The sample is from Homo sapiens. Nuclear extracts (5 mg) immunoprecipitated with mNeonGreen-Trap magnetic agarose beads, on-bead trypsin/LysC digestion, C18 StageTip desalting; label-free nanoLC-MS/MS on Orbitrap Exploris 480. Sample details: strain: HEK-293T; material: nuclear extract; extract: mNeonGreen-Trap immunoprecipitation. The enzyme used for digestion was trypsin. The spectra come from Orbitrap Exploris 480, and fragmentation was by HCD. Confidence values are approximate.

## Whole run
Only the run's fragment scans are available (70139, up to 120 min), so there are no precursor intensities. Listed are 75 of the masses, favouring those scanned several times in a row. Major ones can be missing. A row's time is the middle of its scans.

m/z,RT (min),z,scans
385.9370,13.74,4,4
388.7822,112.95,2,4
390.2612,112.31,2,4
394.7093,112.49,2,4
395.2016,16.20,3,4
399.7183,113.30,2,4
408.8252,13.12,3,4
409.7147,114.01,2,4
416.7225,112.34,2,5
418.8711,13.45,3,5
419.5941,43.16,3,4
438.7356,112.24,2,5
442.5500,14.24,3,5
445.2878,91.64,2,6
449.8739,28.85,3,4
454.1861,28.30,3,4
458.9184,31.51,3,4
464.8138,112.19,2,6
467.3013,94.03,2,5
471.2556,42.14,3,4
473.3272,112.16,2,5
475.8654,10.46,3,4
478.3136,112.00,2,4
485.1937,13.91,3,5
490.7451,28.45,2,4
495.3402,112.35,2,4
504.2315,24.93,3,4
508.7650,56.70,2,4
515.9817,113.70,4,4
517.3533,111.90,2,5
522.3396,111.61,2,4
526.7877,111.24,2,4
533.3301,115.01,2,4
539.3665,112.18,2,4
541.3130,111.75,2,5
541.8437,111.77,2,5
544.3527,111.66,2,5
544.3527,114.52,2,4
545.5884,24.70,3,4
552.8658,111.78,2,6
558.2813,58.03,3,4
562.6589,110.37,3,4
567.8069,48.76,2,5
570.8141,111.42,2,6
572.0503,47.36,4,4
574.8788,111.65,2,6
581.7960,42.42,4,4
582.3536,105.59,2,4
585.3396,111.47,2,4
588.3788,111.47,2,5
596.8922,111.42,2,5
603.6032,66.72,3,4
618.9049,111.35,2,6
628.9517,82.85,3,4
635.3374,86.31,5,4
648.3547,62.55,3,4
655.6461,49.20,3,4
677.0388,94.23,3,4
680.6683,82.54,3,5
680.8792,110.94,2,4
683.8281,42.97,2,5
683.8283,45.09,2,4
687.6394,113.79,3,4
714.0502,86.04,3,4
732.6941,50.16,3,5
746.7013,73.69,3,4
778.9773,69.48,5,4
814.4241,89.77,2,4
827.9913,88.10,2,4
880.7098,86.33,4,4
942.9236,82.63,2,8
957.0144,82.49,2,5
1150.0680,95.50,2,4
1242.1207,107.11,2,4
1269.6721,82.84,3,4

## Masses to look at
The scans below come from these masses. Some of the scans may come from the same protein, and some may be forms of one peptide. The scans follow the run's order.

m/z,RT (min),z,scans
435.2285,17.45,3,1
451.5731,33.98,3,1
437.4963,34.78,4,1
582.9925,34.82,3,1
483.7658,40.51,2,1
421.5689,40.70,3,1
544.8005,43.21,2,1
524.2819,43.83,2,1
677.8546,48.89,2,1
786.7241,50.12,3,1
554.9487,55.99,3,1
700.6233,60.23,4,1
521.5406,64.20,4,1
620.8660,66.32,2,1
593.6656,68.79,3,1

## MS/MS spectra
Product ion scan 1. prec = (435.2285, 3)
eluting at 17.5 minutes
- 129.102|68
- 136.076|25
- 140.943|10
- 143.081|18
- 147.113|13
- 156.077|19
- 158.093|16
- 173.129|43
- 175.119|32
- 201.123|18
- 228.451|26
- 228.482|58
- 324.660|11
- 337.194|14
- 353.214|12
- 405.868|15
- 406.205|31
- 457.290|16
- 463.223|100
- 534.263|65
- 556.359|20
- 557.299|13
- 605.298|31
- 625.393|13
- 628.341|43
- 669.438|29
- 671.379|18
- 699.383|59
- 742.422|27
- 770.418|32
Fragment annotation: 175.119 -> y1+, 406.205 -> y4+, 463.223 -> y5+, 534.263 -> y6+, 605.298 -> y7+, 557.299 -> b5+, 628.341 -> b6+, 699.383 -> b7+, 770.418 -> b8+, 158.093 -> y1-NH3+, 671.379 -> a7+, 742.422 -> a8+, 143.081 -> internal AA
Proposed sequence: GRLTEAAAAGSGSR - 0.99

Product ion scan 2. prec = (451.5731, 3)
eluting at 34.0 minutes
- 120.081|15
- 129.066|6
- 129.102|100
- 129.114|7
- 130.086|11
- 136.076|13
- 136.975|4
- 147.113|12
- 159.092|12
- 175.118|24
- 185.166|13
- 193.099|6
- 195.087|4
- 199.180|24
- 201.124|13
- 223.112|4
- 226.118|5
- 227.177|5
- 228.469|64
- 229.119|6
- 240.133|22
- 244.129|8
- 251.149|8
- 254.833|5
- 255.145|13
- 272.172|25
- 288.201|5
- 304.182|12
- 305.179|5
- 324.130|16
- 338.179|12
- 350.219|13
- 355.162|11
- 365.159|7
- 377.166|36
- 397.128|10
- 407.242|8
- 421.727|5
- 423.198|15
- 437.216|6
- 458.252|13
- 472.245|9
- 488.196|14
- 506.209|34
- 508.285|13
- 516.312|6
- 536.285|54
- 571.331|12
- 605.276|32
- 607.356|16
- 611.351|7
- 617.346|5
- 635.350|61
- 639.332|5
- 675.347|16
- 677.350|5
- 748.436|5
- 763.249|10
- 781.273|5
Fragment annotation: 377.166 -> y3+, 506.209 -> y4+, 605.276 -> y5+, 350.219 -> b3+, 407.242 -> b4+, 536.285 -> b5+, 635.350 -> b6+, 748.436 -> b7+, 488.196 -> y4-H2O+, 617.346 -> b6-H2O+, 185.166 -> a2+, 508.285 -> a5+, 607.356 -> a6+, 324.130 -> internal HGE, 423.198 -> internal HGEV, 437.216 -> internal LHGE
Proposed sequence: VLHGEVIVEKDD - 0.99

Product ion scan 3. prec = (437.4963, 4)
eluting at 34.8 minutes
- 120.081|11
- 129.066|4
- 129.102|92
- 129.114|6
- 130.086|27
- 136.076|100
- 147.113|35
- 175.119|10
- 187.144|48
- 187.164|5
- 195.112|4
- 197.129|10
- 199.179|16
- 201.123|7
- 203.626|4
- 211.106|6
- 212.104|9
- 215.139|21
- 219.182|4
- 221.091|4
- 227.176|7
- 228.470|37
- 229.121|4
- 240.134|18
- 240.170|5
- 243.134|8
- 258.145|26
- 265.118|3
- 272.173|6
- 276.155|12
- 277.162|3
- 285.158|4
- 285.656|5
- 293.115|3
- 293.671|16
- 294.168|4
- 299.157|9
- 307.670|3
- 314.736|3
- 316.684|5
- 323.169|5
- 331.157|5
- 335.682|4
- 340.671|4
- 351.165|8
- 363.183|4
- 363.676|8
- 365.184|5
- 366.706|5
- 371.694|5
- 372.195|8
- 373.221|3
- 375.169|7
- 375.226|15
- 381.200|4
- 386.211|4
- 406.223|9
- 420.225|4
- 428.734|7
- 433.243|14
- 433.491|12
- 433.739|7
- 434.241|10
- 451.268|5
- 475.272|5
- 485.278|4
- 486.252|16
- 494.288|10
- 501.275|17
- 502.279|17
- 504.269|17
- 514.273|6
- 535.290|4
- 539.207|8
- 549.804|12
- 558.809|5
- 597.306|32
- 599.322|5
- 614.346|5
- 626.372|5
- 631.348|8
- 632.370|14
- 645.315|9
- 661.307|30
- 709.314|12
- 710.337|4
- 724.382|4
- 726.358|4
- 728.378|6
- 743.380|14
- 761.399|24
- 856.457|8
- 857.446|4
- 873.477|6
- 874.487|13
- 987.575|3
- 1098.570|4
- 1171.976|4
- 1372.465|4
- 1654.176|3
Fragment annotation: 147.113 -> y1+, 276.155 -> y2+, 375.226 -> y3+, 504.269 -> y4+, 632.370 -> y5+, 316.684 -> y5++, 761.399 -> y6+, 381.200 -> y6++, 874.487 -> y7+, 987.575 -> y8+, 494.288 -> y8++, 558.809 -> y9++, 129.102 -> b2++, 631.348 -> b5+, 873.477 -> b7+, 130.086 -> y1-NH3+, 258.145 -> y2-H2O+, 486.252 -> y4-H2O+, 614.346 -> y5-H2O+, 857.446 -> y7-NH3+, 240.170 -> b2-NH3+, 451.268 -> b4-NH3+, 307.670 -> b5-NH3++, 743.380 -> b6-NH3+, 371.694 -> b6-H2O++, 372.195 -> b6-NH3++, 856.457 -> b7-NH3+, 428.734 -> b7-NH3++, 485.278 -> b8-NH3++, 1098.570 -> b9-NH3+, 549.804 -> b9-NH3++, 433.243 -> prec-NH3++++, 199.179 -> internal LL-CO, 212.104 -> internal PN, 215.139 -> internal EL-CO, 227.176 -> internal LL, 243.134 -> internal EL, 265.118 -> internal YE-CO, 293.115 -> internal YE, 375.169 -> internal PNY, 136.076 -> imm. Y, 433.491 -> prec-NH3++++ M+1, 433.739 -> prec-NH3++++ M+2
Proposed sequence: KKPNYELLEKEVEK - 0.99

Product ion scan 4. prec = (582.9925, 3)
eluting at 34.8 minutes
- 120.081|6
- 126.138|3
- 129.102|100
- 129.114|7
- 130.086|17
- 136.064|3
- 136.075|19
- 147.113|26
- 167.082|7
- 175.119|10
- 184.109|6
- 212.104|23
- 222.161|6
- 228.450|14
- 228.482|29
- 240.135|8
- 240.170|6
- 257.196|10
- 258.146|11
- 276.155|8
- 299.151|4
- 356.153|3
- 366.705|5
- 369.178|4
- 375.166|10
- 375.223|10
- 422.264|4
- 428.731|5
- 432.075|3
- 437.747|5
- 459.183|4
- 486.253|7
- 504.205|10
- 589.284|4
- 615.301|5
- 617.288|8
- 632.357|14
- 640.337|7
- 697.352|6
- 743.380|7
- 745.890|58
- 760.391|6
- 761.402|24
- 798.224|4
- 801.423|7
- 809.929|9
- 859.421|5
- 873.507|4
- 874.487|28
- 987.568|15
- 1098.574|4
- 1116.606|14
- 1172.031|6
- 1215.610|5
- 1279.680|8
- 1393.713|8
The same neutral mass as scan 3, in a different charge state and at about the same time. The peaks in common include that scan's b2++, y1+, y2+, y3+, y5+, y6+, y7+ and y8+.
Fragment annotation: 147.113 -> y1+, 276.155 -> y2+, 375.223 -> y3+, 632.357 -> y5+, 761.402 -> y6+, 874.487 -> y7+, 437.747 -> y7++, 987.568 -> y8+, 1116.606 -> y9+, 1279.680 -> y10+, 640.337 -> y10++, 1393.713 -> y11+, 697.352 -> y11++, 745.890 -> y12++, 809.929 -> y13++, 257.196 -> b2+, 129.102 -> b2++, 760.391 -> b6+, 130.086 -> y1-NH3+, 258.146 -> y2-H2O+, 486.253 -> y4-H2O+, 801.423 -> y13-NH3++, 240.170 -> b2-NH3+, 743.380 -> b6-NH3+, 428.731 -> b7-NH3++, 1098.574 -> b9-NH3+, 184.109 -> internal PN-CO, 212.104 -> internal PN, 375.166 -> internal PNY, 504.205 -> internal PNYE, 617.288 -> internal PNYEL, 136.075 -> imm. Y
Proposed sequence: KKPNYELLEKEVEK - 0.99

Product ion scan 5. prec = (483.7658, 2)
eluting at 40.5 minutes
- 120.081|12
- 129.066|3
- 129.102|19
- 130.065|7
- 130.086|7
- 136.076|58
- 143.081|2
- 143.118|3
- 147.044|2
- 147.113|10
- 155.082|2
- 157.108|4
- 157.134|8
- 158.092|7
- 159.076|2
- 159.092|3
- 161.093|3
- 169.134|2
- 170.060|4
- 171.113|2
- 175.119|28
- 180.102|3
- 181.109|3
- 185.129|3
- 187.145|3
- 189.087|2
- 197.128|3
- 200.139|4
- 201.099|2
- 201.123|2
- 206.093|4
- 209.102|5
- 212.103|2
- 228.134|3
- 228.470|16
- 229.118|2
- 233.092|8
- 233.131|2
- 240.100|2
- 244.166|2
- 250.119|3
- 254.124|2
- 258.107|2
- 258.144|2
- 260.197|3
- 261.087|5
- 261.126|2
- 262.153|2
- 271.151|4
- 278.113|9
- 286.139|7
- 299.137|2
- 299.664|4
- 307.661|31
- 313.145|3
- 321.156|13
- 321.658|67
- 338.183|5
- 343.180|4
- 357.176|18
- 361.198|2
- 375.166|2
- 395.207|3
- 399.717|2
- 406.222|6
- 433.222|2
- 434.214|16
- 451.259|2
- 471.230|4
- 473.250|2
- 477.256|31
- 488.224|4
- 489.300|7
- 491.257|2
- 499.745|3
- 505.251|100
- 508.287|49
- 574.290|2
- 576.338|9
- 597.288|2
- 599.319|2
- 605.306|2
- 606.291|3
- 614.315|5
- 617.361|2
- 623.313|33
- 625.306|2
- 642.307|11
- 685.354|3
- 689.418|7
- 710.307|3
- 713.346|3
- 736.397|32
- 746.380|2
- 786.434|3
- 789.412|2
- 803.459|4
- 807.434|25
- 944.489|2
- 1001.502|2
Fragment annotation: 147.113 -> y1+, 260.197 -> y2+, 489.300 -> y5+, 576.338 -> y6+, 689.418 -> y7+, 803.459 -> y8+, 278.113 -> b2+, 606.291 -> b6+, 129.102 -> y1-H2O+, 130.086 -> y1-NH3+, 201.123 -> y4-NH3++, 786.434 -> y8-NH3+, 261.087 -> b2-NH3+, 250.119 -> a2+, 136.076 -> imm. Y
Proposed sequence: YNLSAGTIK - 0.99
Looks chimeric with: RNYAHALDGLYR (3+), giving 175.119 -> y1+, 271.151 -> b2+, 338.183 -> y2+, 434.214 -> b3+, 505.251 -> b4+, 508.287 -> y4+, 623.313 -> y5+, 642.307 -> b5+, 713.346 -> b6+, 736.397 -> y6+, 807.434 -> y7+, 944.489 -> y8+

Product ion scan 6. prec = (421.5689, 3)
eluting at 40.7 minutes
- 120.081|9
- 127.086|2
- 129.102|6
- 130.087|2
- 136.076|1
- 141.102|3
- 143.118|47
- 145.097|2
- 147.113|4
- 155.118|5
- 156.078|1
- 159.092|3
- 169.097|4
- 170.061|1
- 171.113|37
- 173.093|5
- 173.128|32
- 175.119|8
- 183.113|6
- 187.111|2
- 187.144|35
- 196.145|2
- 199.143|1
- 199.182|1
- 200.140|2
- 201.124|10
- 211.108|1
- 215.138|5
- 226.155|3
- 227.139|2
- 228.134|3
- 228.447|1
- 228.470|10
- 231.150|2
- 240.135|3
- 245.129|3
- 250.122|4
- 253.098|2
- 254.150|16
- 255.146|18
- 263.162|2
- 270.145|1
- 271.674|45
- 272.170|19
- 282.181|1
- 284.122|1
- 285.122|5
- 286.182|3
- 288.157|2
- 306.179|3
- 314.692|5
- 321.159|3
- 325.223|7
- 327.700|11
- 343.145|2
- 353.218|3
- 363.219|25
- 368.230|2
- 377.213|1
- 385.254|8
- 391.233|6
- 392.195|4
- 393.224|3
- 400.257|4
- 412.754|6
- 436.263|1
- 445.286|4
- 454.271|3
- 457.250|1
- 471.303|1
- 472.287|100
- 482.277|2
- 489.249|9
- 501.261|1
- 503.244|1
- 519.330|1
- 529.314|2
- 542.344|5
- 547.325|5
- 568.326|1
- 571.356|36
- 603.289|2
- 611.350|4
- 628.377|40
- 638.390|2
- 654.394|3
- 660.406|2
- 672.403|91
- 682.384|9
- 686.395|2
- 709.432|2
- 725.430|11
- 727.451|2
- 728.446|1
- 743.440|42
Fragment annotation: 147.113 -> y1+, 250.122 -> y2+, 321.159 -> y3+, 392.195 -> y4+, 489.249 -> y5+, 245.129 -> y5++, 603.289 -> y6+, 200.140 -> b2+, 400.257 -> b4+, 547.325 -> b5+, 660.406 -> b6+, 436.263 -> b8++, 129.102 -> y1-H2O+, 130.087 -> y1-NH3+, 183.113 -> b2-NH3+, 529.314 -> b5-H2O+, 519.330 -> a5+, 120.081 -> imm. F
Proposed sequence: KATVFLNPAACK - 0.90
Looks chimeric with: VATVSLPR (2+), giving 171.113 -> b2+, 175.119 -> y1+, 272.170 -> y2+, 385.254 -> y3+, 472.287 -> y4+, 571.356 -> y5+, 672.403 -> y6+, 743.440 -> y7+

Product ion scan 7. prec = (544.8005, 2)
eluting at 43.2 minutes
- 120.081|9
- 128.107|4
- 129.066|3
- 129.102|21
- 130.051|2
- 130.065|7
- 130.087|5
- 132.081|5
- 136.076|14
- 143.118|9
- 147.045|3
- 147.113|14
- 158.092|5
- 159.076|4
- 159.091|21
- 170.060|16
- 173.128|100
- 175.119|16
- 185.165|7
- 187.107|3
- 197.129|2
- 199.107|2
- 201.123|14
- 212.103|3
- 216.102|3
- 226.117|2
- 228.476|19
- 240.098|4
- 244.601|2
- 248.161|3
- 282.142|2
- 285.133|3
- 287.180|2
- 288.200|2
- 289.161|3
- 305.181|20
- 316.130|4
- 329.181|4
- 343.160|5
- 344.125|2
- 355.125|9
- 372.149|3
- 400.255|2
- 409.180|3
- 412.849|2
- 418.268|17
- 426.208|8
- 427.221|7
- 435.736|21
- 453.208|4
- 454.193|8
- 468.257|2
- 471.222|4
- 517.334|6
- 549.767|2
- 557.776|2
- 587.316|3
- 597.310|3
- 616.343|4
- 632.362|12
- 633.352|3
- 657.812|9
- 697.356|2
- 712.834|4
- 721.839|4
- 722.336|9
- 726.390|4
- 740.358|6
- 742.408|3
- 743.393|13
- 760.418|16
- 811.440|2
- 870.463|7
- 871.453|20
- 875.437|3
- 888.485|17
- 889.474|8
Fragment annotation: 147.113 -> y1+, 248.161 -> y2+, 305.181 -> y3+, 418.268 -> y4+, 517.334 -> y5+, 632.362 -> y6+, 760.418 -> y7+, 888.485 -> y8+, 201.123 -> b2+, 329.181 -> b3+, 129.102 -> y1-H2O+, 130.087 -> y1-NH3+, 400.255 -> y4-H2O+, 742.408 -> y7-H2O+, 743.393 -> y7-NH3+, 870.463 -> y8-H2O+, 871.453 -> y8-NH3+, 435.736 -> y8-H2O++, 173.128 -> a2+, 159.076 -> internal GT, 343.160 -> internal QDV, 372.149 -> internal QQD, 471.222 -> internal QQDV
Proposed sequence: SIQQDVLGTK - 0.99

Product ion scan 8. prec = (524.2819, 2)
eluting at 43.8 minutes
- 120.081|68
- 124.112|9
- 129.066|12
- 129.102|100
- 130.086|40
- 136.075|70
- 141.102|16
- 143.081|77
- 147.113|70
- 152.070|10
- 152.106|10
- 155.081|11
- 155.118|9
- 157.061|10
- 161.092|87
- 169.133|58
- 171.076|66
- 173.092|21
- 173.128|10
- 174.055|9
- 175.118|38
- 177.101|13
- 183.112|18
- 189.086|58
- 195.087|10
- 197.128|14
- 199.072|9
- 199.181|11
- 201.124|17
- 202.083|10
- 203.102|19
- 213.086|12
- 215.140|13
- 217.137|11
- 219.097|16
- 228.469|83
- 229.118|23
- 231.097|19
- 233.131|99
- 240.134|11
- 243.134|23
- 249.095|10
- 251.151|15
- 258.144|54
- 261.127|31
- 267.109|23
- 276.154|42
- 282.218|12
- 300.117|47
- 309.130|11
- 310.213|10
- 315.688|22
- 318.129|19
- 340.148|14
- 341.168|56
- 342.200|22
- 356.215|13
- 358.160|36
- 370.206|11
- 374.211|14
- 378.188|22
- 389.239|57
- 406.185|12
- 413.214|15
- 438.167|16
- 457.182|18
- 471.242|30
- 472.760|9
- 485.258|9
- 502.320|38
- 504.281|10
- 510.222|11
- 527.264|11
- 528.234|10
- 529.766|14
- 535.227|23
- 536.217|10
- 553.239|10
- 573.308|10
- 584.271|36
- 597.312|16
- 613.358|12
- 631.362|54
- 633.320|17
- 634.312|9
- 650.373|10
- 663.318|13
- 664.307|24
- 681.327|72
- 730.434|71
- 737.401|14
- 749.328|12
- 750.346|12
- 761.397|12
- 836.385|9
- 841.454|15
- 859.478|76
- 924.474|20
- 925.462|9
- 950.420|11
Fragment annotation: 147.113 -> y1+, 276.154 -> y2+, 389.239 -> y3+, 502.320 -> y4+, 631.362 -> y5+, 730.434 -> y6+, 859.478 -> y7+, 189.086 -> b2+, 318.129 -> b3+, 129.102 -> y1-H2O+, 130.086 -> y1-NH3+, 258.144 -> y2-H2O+, 613.358 -> y5-H2O+, 171.076 -> b2-H2O+, 300.117 -> b3-H2O+, 528.234 -> b5-H2O+, 161.092 -> a2+, 340.148 -> internal EVE-H2O, 342.200 -> internal VEI, 356.215 -> internal EIL, 358.160 -> internal EVE, 471.242 -> internal EVEI, 485.258 -> internal EILE
Proposed sequence: STEVEILEK - 0.99

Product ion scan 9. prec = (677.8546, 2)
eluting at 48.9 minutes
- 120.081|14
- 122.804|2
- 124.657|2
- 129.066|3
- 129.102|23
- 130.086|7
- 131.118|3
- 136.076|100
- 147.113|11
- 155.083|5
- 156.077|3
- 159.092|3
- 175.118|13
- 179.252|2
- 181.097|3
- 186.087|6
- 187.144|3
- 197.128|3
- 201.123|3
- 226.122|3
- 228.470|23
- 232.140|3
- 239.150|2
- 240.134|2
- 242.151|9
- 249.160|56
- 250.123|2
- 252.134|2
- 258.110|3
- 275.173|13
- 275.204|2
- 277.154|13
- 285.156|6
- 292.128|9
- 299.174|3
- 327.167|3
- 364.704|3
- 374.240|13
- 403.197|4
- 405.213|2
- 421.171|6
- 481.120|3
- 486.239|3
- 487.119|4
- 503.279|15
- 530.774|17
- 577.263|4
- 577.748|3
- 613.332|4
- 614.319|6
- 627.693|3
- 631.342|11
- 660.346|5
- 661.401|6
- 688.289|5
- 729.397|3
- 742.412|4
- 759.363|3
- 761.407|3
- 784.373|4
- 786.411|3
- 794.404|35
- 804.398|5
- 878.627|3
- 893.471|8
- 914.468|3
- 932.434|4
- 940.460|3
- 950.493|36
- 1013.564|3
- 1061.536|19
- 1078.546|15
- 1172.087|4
Fragment annotation: 147.113 -> y1+, 275.173 -> y3+, 374.240 -> y4+, 503.279 -> y5+, 631.342 -> y6+, 794.404 -> y7+, 893.471 -> y8+, 950.493 -> y9+, 1078.546 -> y10+, 277.154 -> b2+, 405.213 -> b3+, 129.102 -> y1-H2O+, 130.086 -> y1-NH3+, 201.123 -> y2-NH3+, 613.332 -> y6-H2O+, 614.319 -> y6-NH3+, 530.774 -> y10-H2O++, 249.160 -> a2+, 129.066 -> internal GA, 186.087 -> internal QG, 242.151 -> internal LQ, 258.110 -> internal QE, 285.156 -> internal QGV, 292.128 -> internal YQ, 421.171 -> internal YQE, 136.076 -> imm. Y
Proposed sequence: YLQGVYQEVGAK - 0.99

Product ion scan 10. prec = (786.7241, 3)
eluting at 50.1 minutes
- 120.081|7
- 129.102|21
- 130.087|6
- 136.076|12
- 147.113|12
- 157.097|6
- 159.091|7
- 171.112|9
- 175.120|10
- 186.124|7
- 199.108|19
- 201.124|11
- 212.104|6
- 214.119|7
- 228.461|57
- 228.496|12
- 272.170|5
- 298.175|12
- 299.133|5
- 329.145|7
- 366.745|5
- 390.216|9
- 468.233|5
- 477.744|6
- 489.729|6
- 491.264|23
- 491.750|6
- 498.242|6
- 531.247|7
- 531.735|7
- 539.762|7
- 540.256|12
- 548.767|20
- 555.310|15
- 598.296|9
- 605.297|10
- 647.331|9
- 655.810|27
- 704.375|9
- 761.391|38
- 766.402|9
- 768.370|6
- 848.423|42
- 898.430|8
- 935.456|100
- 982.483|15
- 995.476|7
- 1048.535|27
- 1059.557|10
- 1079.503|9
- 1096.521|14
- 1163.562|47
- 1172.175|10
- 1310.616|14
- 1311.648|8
Fragment annotation: 147.113 -> y1+, 390.216 -> y3+, 491.264 -> y4+, 704.375 -> y7+, 761.391 -> y8+, 848.423 -> y9+, 935.456 -> y10+, 468.233 -> y10++, 1048.535 -> y11+, 1163.562 -> y12+, 199.108 -> b2+, 298.175 -> b3+, 555.310 -> b5+, 766.402 -> b7+, 982.483 -> b9+, 491.750 -> b9++, 1096.521 -> b10+, 548.767 -> b10++, 598.296 -> b11++, 1310.616 -> b12+, 655.810 -> b12++, 129.102 -> y1-H2O+, 130.087 -> y1-NH3+, 1079.503 -> b10-NH3+, 539.762 -> b10-H2O++, 540.256 -> b10-NH3++, 171.112 -> a2+, 157.097 -> internal GV, 186.124 -> internal NV-CO, 201.124 -> internal IS, 212.104 -> internal PN, 214.119 -> internal NV, 299.133 -> internal PNS, 329.145 -> internal NVD, 159.091 -> imm. W
Proposed sequence: TPVKEPNSENVDISSGGGVTGWK - 0.99

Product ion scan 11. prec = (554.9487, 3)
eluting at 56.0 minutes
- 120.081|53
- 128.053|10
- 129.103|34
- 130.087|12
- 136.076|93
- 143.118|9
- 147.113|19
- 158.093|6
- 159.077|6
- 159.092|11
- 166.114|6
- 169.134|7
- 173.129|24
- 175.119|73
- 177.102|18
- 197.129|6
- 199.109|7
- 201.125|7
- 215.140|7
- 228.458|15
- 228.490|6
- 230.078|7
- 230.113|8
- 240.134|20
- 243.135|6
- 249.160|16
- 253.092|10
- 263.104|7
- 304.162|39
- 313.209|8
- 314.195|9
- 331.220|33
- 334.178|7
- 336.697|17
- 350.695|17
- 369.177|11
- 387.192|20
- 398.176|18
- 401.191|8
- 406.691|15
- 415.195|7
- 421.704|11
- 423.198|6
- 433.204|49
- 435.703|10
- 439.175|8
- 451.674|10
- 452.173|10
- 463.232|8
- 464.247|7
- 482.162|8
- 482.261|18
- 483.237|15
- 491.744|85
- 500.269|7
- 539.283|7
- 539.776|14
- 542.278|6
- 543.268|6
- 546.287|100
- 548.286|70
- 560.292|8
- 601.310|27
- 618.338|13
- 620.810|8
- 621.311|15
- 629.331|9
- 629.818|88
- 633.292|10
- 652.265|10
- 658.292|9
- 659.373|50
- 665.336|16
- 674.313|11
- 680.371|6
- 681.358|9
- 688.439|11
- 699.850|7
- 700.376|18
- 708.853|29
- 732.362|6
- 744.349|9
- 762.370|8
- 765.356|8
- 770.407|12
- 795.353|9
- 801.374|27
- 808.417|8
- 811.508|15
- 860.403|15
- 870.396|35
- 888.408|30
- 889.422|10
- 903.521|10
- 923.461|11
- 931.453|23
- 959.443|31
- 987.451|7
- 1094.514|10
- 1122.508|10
Fragment annotation: 175.119 -> y1+, 304.162 -> y2+, 433.204 -> y3+, 546.287 -> y4+, 659.373 -> y5+, 387.192 -> b3+, 500.269 -> b4+, 762.370 -> b6+, 158.093 -> y1-NH3+, 415.195 -> y3-H2O+, 770.407 -> y6-NH3+, 629.818 -> y10-H2O++, 240.134 -> b2-H2O+, 369.177 -> b3-H2O+, 482.261 -> b4-H2O+, 629.331 -> b5-H2O+, 744.349 -> b6-H2O+, 987.451 -> b8-NH3+, 120.081 -> imm. F
Proposed sequence: EKEIFDNQLLEER - 0.99

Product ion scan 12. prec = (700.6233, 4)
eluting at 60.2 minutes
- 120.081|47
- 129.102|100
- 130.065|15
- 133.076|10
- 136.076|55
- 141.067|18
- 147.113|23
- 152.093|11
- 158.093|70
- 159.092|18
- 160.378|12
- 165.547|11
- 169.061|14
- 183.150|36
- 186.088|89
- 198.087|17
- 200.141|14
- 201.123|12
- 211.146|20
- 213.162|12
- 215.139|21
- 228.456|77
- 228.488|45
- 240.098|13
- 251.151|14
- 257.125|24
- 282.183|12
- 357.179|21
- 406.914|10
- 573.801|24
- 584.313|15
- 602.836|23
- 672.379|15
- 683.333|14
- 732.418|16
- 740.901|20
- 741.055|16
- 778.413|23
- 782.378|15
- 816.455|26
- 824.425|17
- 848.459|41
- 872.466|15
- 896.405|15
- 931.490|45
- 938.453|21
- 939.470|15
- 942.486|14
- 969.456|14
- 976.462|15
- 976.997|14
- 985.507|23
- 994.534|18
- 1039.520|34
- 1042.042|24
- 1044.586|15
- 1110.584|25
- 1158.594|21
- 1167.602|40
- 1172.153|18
Fragment annotation: 147.113 -> y1+, 938.453 -> y8+, 1167.602 -> y10+, 740.901 -> y13++, 985.507 -> y18++, 1042.042 -> y19++, 778.413 -> y21+++, 848.459 -> y23+++, 186.088 -> b2+, 257.125 -> b3+, 129.102 -> y1-H2O+, 976.997 -> y18-NH3++, 1158.594 -> y21-NH3++, 169.061 -> b2-NH3+, 240.098 -> b3-NH3+, 158.093 -> a2+, 183.150 -> internal PI-CO, 200.141 -> internal AK, 201.123 -> internal LS, 211.146 -> internal PI, 213.162 -> internal IV, 215.139 -> internal TI, 251.151 -> internal LH, 282.183 -> internal API, 136.076 -> imm. Y
Proposed sequence: NAAPILHLSGMDVTIVKTDYEGQAKK - 0.90

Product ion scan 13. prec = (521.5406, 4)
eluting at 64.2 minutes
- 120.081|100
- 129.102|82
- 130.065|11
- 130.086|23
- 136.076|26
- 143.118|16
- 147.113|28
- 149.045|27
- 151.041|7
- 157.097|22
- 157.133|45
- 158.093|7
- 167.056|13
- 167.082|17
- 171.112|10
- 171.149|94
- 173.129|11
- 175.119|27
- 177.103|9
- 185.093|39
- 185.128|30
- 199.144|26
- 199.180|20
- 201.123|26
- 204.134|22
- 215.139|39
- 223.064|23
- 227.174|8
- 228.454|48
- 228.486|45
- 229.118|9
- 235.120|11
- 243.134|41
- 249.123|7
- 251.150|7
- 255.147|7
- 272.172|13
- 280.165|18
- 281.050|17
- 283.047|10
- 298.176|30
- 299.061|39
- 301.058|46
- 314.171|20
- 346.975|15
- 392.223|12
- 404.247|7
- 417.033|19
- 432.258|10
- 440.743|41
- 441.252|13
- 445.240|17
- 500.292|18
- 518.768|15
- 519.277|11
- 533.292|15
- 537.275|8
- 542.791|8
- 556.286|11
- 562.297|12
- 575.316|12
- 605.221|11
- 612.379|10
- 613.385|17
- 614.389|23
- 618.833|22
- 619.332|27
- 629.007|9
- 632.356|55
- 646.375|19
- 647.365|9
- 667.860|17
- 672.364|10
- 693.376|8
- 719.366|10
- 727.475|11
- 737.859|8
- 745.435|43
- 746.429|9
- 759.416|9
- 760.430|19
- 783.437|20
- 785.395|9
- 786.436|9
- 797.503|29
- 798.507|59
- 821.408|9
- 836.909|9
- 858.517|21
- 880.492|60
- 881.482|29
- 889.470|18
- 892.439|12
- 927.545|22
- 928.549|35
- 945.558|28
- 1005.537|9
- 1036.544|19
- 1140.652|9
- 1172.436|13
Fragment annotation: 147.113 -> y1+, 204.134 -> y2+, 404.247 -> y4+, 533.292 -> y5+, 646.375 -> y6+, 783.437 -> y7+, 392.223 -> y7++, 880.492 -> y8+, 440.743 -> y8++, 1140.652 -> y10+, 786.436 -> y14++, 629.007 -> y17+++, 199.144 -> b2+, 129.102 -> y1-H2O+, 130.086 -> y1-NH3+, 537.275 -> b10-NH3++, 171.149 -> a2+, 314.171 -> internal ALE, 120.081 -> imm. F
Proposed sequence: VVALESDKTFIPHLESLGK - 0.99
Looks chimeric with: LDPSIFESLQKER (3+), giving 175.119 -> y1+, 229.118 -> b2+, 432.258 -> y3+, 760.430 -> y6+, 889.470 -> y7+, 1036.544 -> y8+

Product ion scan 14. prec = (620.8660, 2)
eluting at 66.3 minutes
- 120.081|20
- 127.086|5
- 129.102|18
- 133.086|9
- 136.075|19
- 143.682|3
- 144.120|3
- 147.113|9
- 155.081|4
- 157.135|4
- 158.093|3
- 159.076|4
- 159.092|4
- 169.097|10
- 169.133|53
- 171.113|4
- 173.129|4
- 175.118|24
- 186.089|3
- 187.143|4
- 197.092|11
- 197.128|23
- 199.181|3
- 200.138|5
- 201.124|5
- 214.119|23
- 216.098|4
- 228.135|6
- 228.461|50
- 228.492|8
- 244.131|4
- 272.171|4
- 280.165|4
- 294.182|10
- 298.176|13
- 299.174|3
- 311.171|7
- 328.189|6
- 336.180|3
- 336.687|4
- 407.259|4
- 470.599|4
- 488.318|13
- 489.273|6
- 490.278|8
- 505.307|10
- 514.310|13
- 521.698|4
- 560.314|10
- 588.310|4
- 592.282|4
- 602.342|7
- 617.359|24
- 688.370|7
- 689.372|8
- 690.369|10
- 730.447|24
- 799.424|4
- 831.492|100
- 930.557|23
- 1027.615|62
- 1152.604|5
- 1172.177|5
Fragment annotation: 175.118 -> y1+, 488.318 -> y4+, 617.359 -> y5+, 730.447 -> y6+, 831.492 -> y7+, 930.557 -> y8+, 1027.615 -> y9+, 514.310 -> y9++, 214.119 -> b2+, 311.171 -> b3+, 158.093 -> y1-NH3+, 505.307 -> y9-H2O++, 197.092 -> b2-NH3+, 169.133 -> internal PV-CO, 173.129 -> internal VT-CO, 197.128 -> internal PV, 201.124 -> internal VT, 280.165 -> internal PVT-H2O, 298.176 -> internal PVT
Proposed sequence: VNPVTLETVLR - 0.99

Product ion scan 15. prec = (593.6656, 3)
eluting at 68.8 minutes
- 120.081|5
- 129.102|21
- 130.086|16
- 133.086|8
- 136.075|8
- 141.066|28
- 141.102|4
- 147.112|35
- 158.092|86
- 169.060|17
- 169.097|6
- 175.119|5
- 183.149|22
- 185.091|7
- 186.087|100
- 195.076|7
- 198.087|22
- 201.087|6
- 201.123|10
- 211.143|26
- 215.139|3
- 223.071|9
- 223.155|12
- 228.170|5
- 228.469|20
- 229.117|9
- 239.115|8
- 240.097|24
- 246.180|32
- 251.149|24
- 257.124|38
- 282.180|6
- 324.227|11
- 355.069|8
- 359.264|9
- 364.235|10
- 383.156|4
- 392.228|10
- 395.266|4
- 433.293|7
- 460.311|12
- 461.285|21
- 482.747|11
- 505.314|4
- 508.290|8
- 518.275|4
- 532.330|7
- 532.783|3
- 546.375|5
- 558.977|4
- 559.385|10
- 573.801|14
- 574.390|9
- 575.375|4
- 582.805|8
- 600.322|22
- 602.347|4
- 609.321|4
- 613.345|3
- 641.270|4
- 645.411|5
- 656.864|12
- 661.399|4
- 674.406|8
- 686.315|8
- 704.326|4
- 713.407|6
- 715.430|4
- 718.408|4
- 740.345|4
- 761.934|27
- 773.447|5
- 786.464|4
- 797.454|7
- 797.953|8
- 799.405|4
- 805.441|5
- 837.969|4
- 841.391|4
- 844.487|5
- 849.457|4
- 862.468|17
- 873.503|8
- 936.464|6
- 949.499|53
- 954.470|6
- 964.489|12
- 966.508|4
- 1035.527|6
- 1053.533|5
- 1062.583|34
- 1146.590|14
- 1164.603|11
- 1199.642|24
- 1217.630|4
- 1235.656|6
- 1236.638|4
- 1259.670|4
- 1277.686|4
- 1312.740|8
Relative to scan 12, the neutral mass is about 1020.49 Da lighter. Shared peaks include scan 12's b2+, b3+ and y1+. Shifted by that mass, divided by the ion's charge: that scan's y23+++ to 508.290 (y14+++ here).
Fragment annotation: 147.112 -> y1+, 246.180 -> y2+, 359.264 -> y3+, 460.311 -> y4+, 559.385 -> y5+, 674.406 -> y6+, 805.441 -> y7+, 862.468 -> y8+, 949.499 -> y9+, 1062.583 -> y10+, 1199.642 -> y11+, 600.322 -> y11++, 656.864 -> y12++, 713.407 -> y13++, 761.934 -> y14++, 508.290 -> y14+++, 797.454 -> y15++, 186.087 -> b2+, 257.124 -> b3+, 129.102 -> y1-H2O+, 130.086 -> y1-NH3+, 228.170 -> y2-H2O+, 169.060 -> b2-NH3+, 239.115 -> b3-H2O+, 240.097 -> b3-NH3+, 158.092 -> a2+, 141.102 -> internal AP-CO, 169.097 -> internal AP, 183.149 -> internal PI-CO, 201.123 -> internal LS, 211.143 -> internal PI, 215.139 -> internal TI, 223.155 -> internal LH-CO, 251.149 -> internal LH, 282.180 -> internal API, 324.227 -> internal PIL, 364.235 -> internal ILH, 395.266 -> internal APIL, 461.285 -> internal PILH, 661.399 -> internal PILHLS, 797.953 -> y15++ M+1
Proposed sequence: NAAPILHLSGMDVTIVK - 0.99

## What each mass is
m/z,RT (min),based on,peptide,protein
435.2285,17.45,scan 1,GRLTEAAAAGSGSR,HACD1
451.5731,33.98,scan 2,VLHGEVIVEKDD,HACD1
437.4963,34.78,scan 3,KKPNYELLEKEVEK,CCNL1
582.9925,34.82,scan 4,KKPNYELLEKEVEK,CCNL1
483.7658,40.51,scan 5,YNLSAGTIK,MIS18BP1
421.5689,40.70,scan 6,KATVFLNPAACK,AGK
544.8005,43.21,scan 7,SIQQDVLGTK,PWWP3A
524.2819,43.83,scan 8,STEVEILEK,PWWP3A
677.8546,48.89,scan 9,YLQGVYQEVGAK,PWWP3A
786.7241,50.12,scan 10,TPVKEPNSENVDISSGGGVTGWK,RAB10
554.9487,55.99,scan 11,EKEIFDNQLLEER,PWWP3A
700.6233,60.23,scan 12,NAAPILHLSGMDVTIVKTDYEGQAKK,AGK
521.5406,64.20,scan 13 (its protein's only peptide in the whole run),VVALESDKTFIPHLESLGK,TFB2M (rests on one peptide)
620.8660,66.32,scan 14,VNPVTLETVLR,MYO19
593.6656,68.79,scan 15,NAAPILHLSGMDVTIVK,AGK

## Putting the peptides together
- Scans 1 and 2: 2 peptides of Very-long-chain (3R)-3-hydroxyacyl-CoA dehydratase 1 (HACD1, B0YJ81). These scans cover residues 2-15 and 277-288 of its 288 residues.
- Scans 6, 12 and 15: 3 peptides of Acylglycerol kinase, mitochondrial (AGK, Q53H12). These scans cover residues 62-73 and 83-108 of its 422 residues.
- Scans 7, 8, 9 and 11: 4 peptides of PWWP domain-containing DNA repair factor 3A (PWWP3A, Q2TAK8). These scans cover residues 53-61, 523-532, 631-642 and 693-705 of its 710 residues.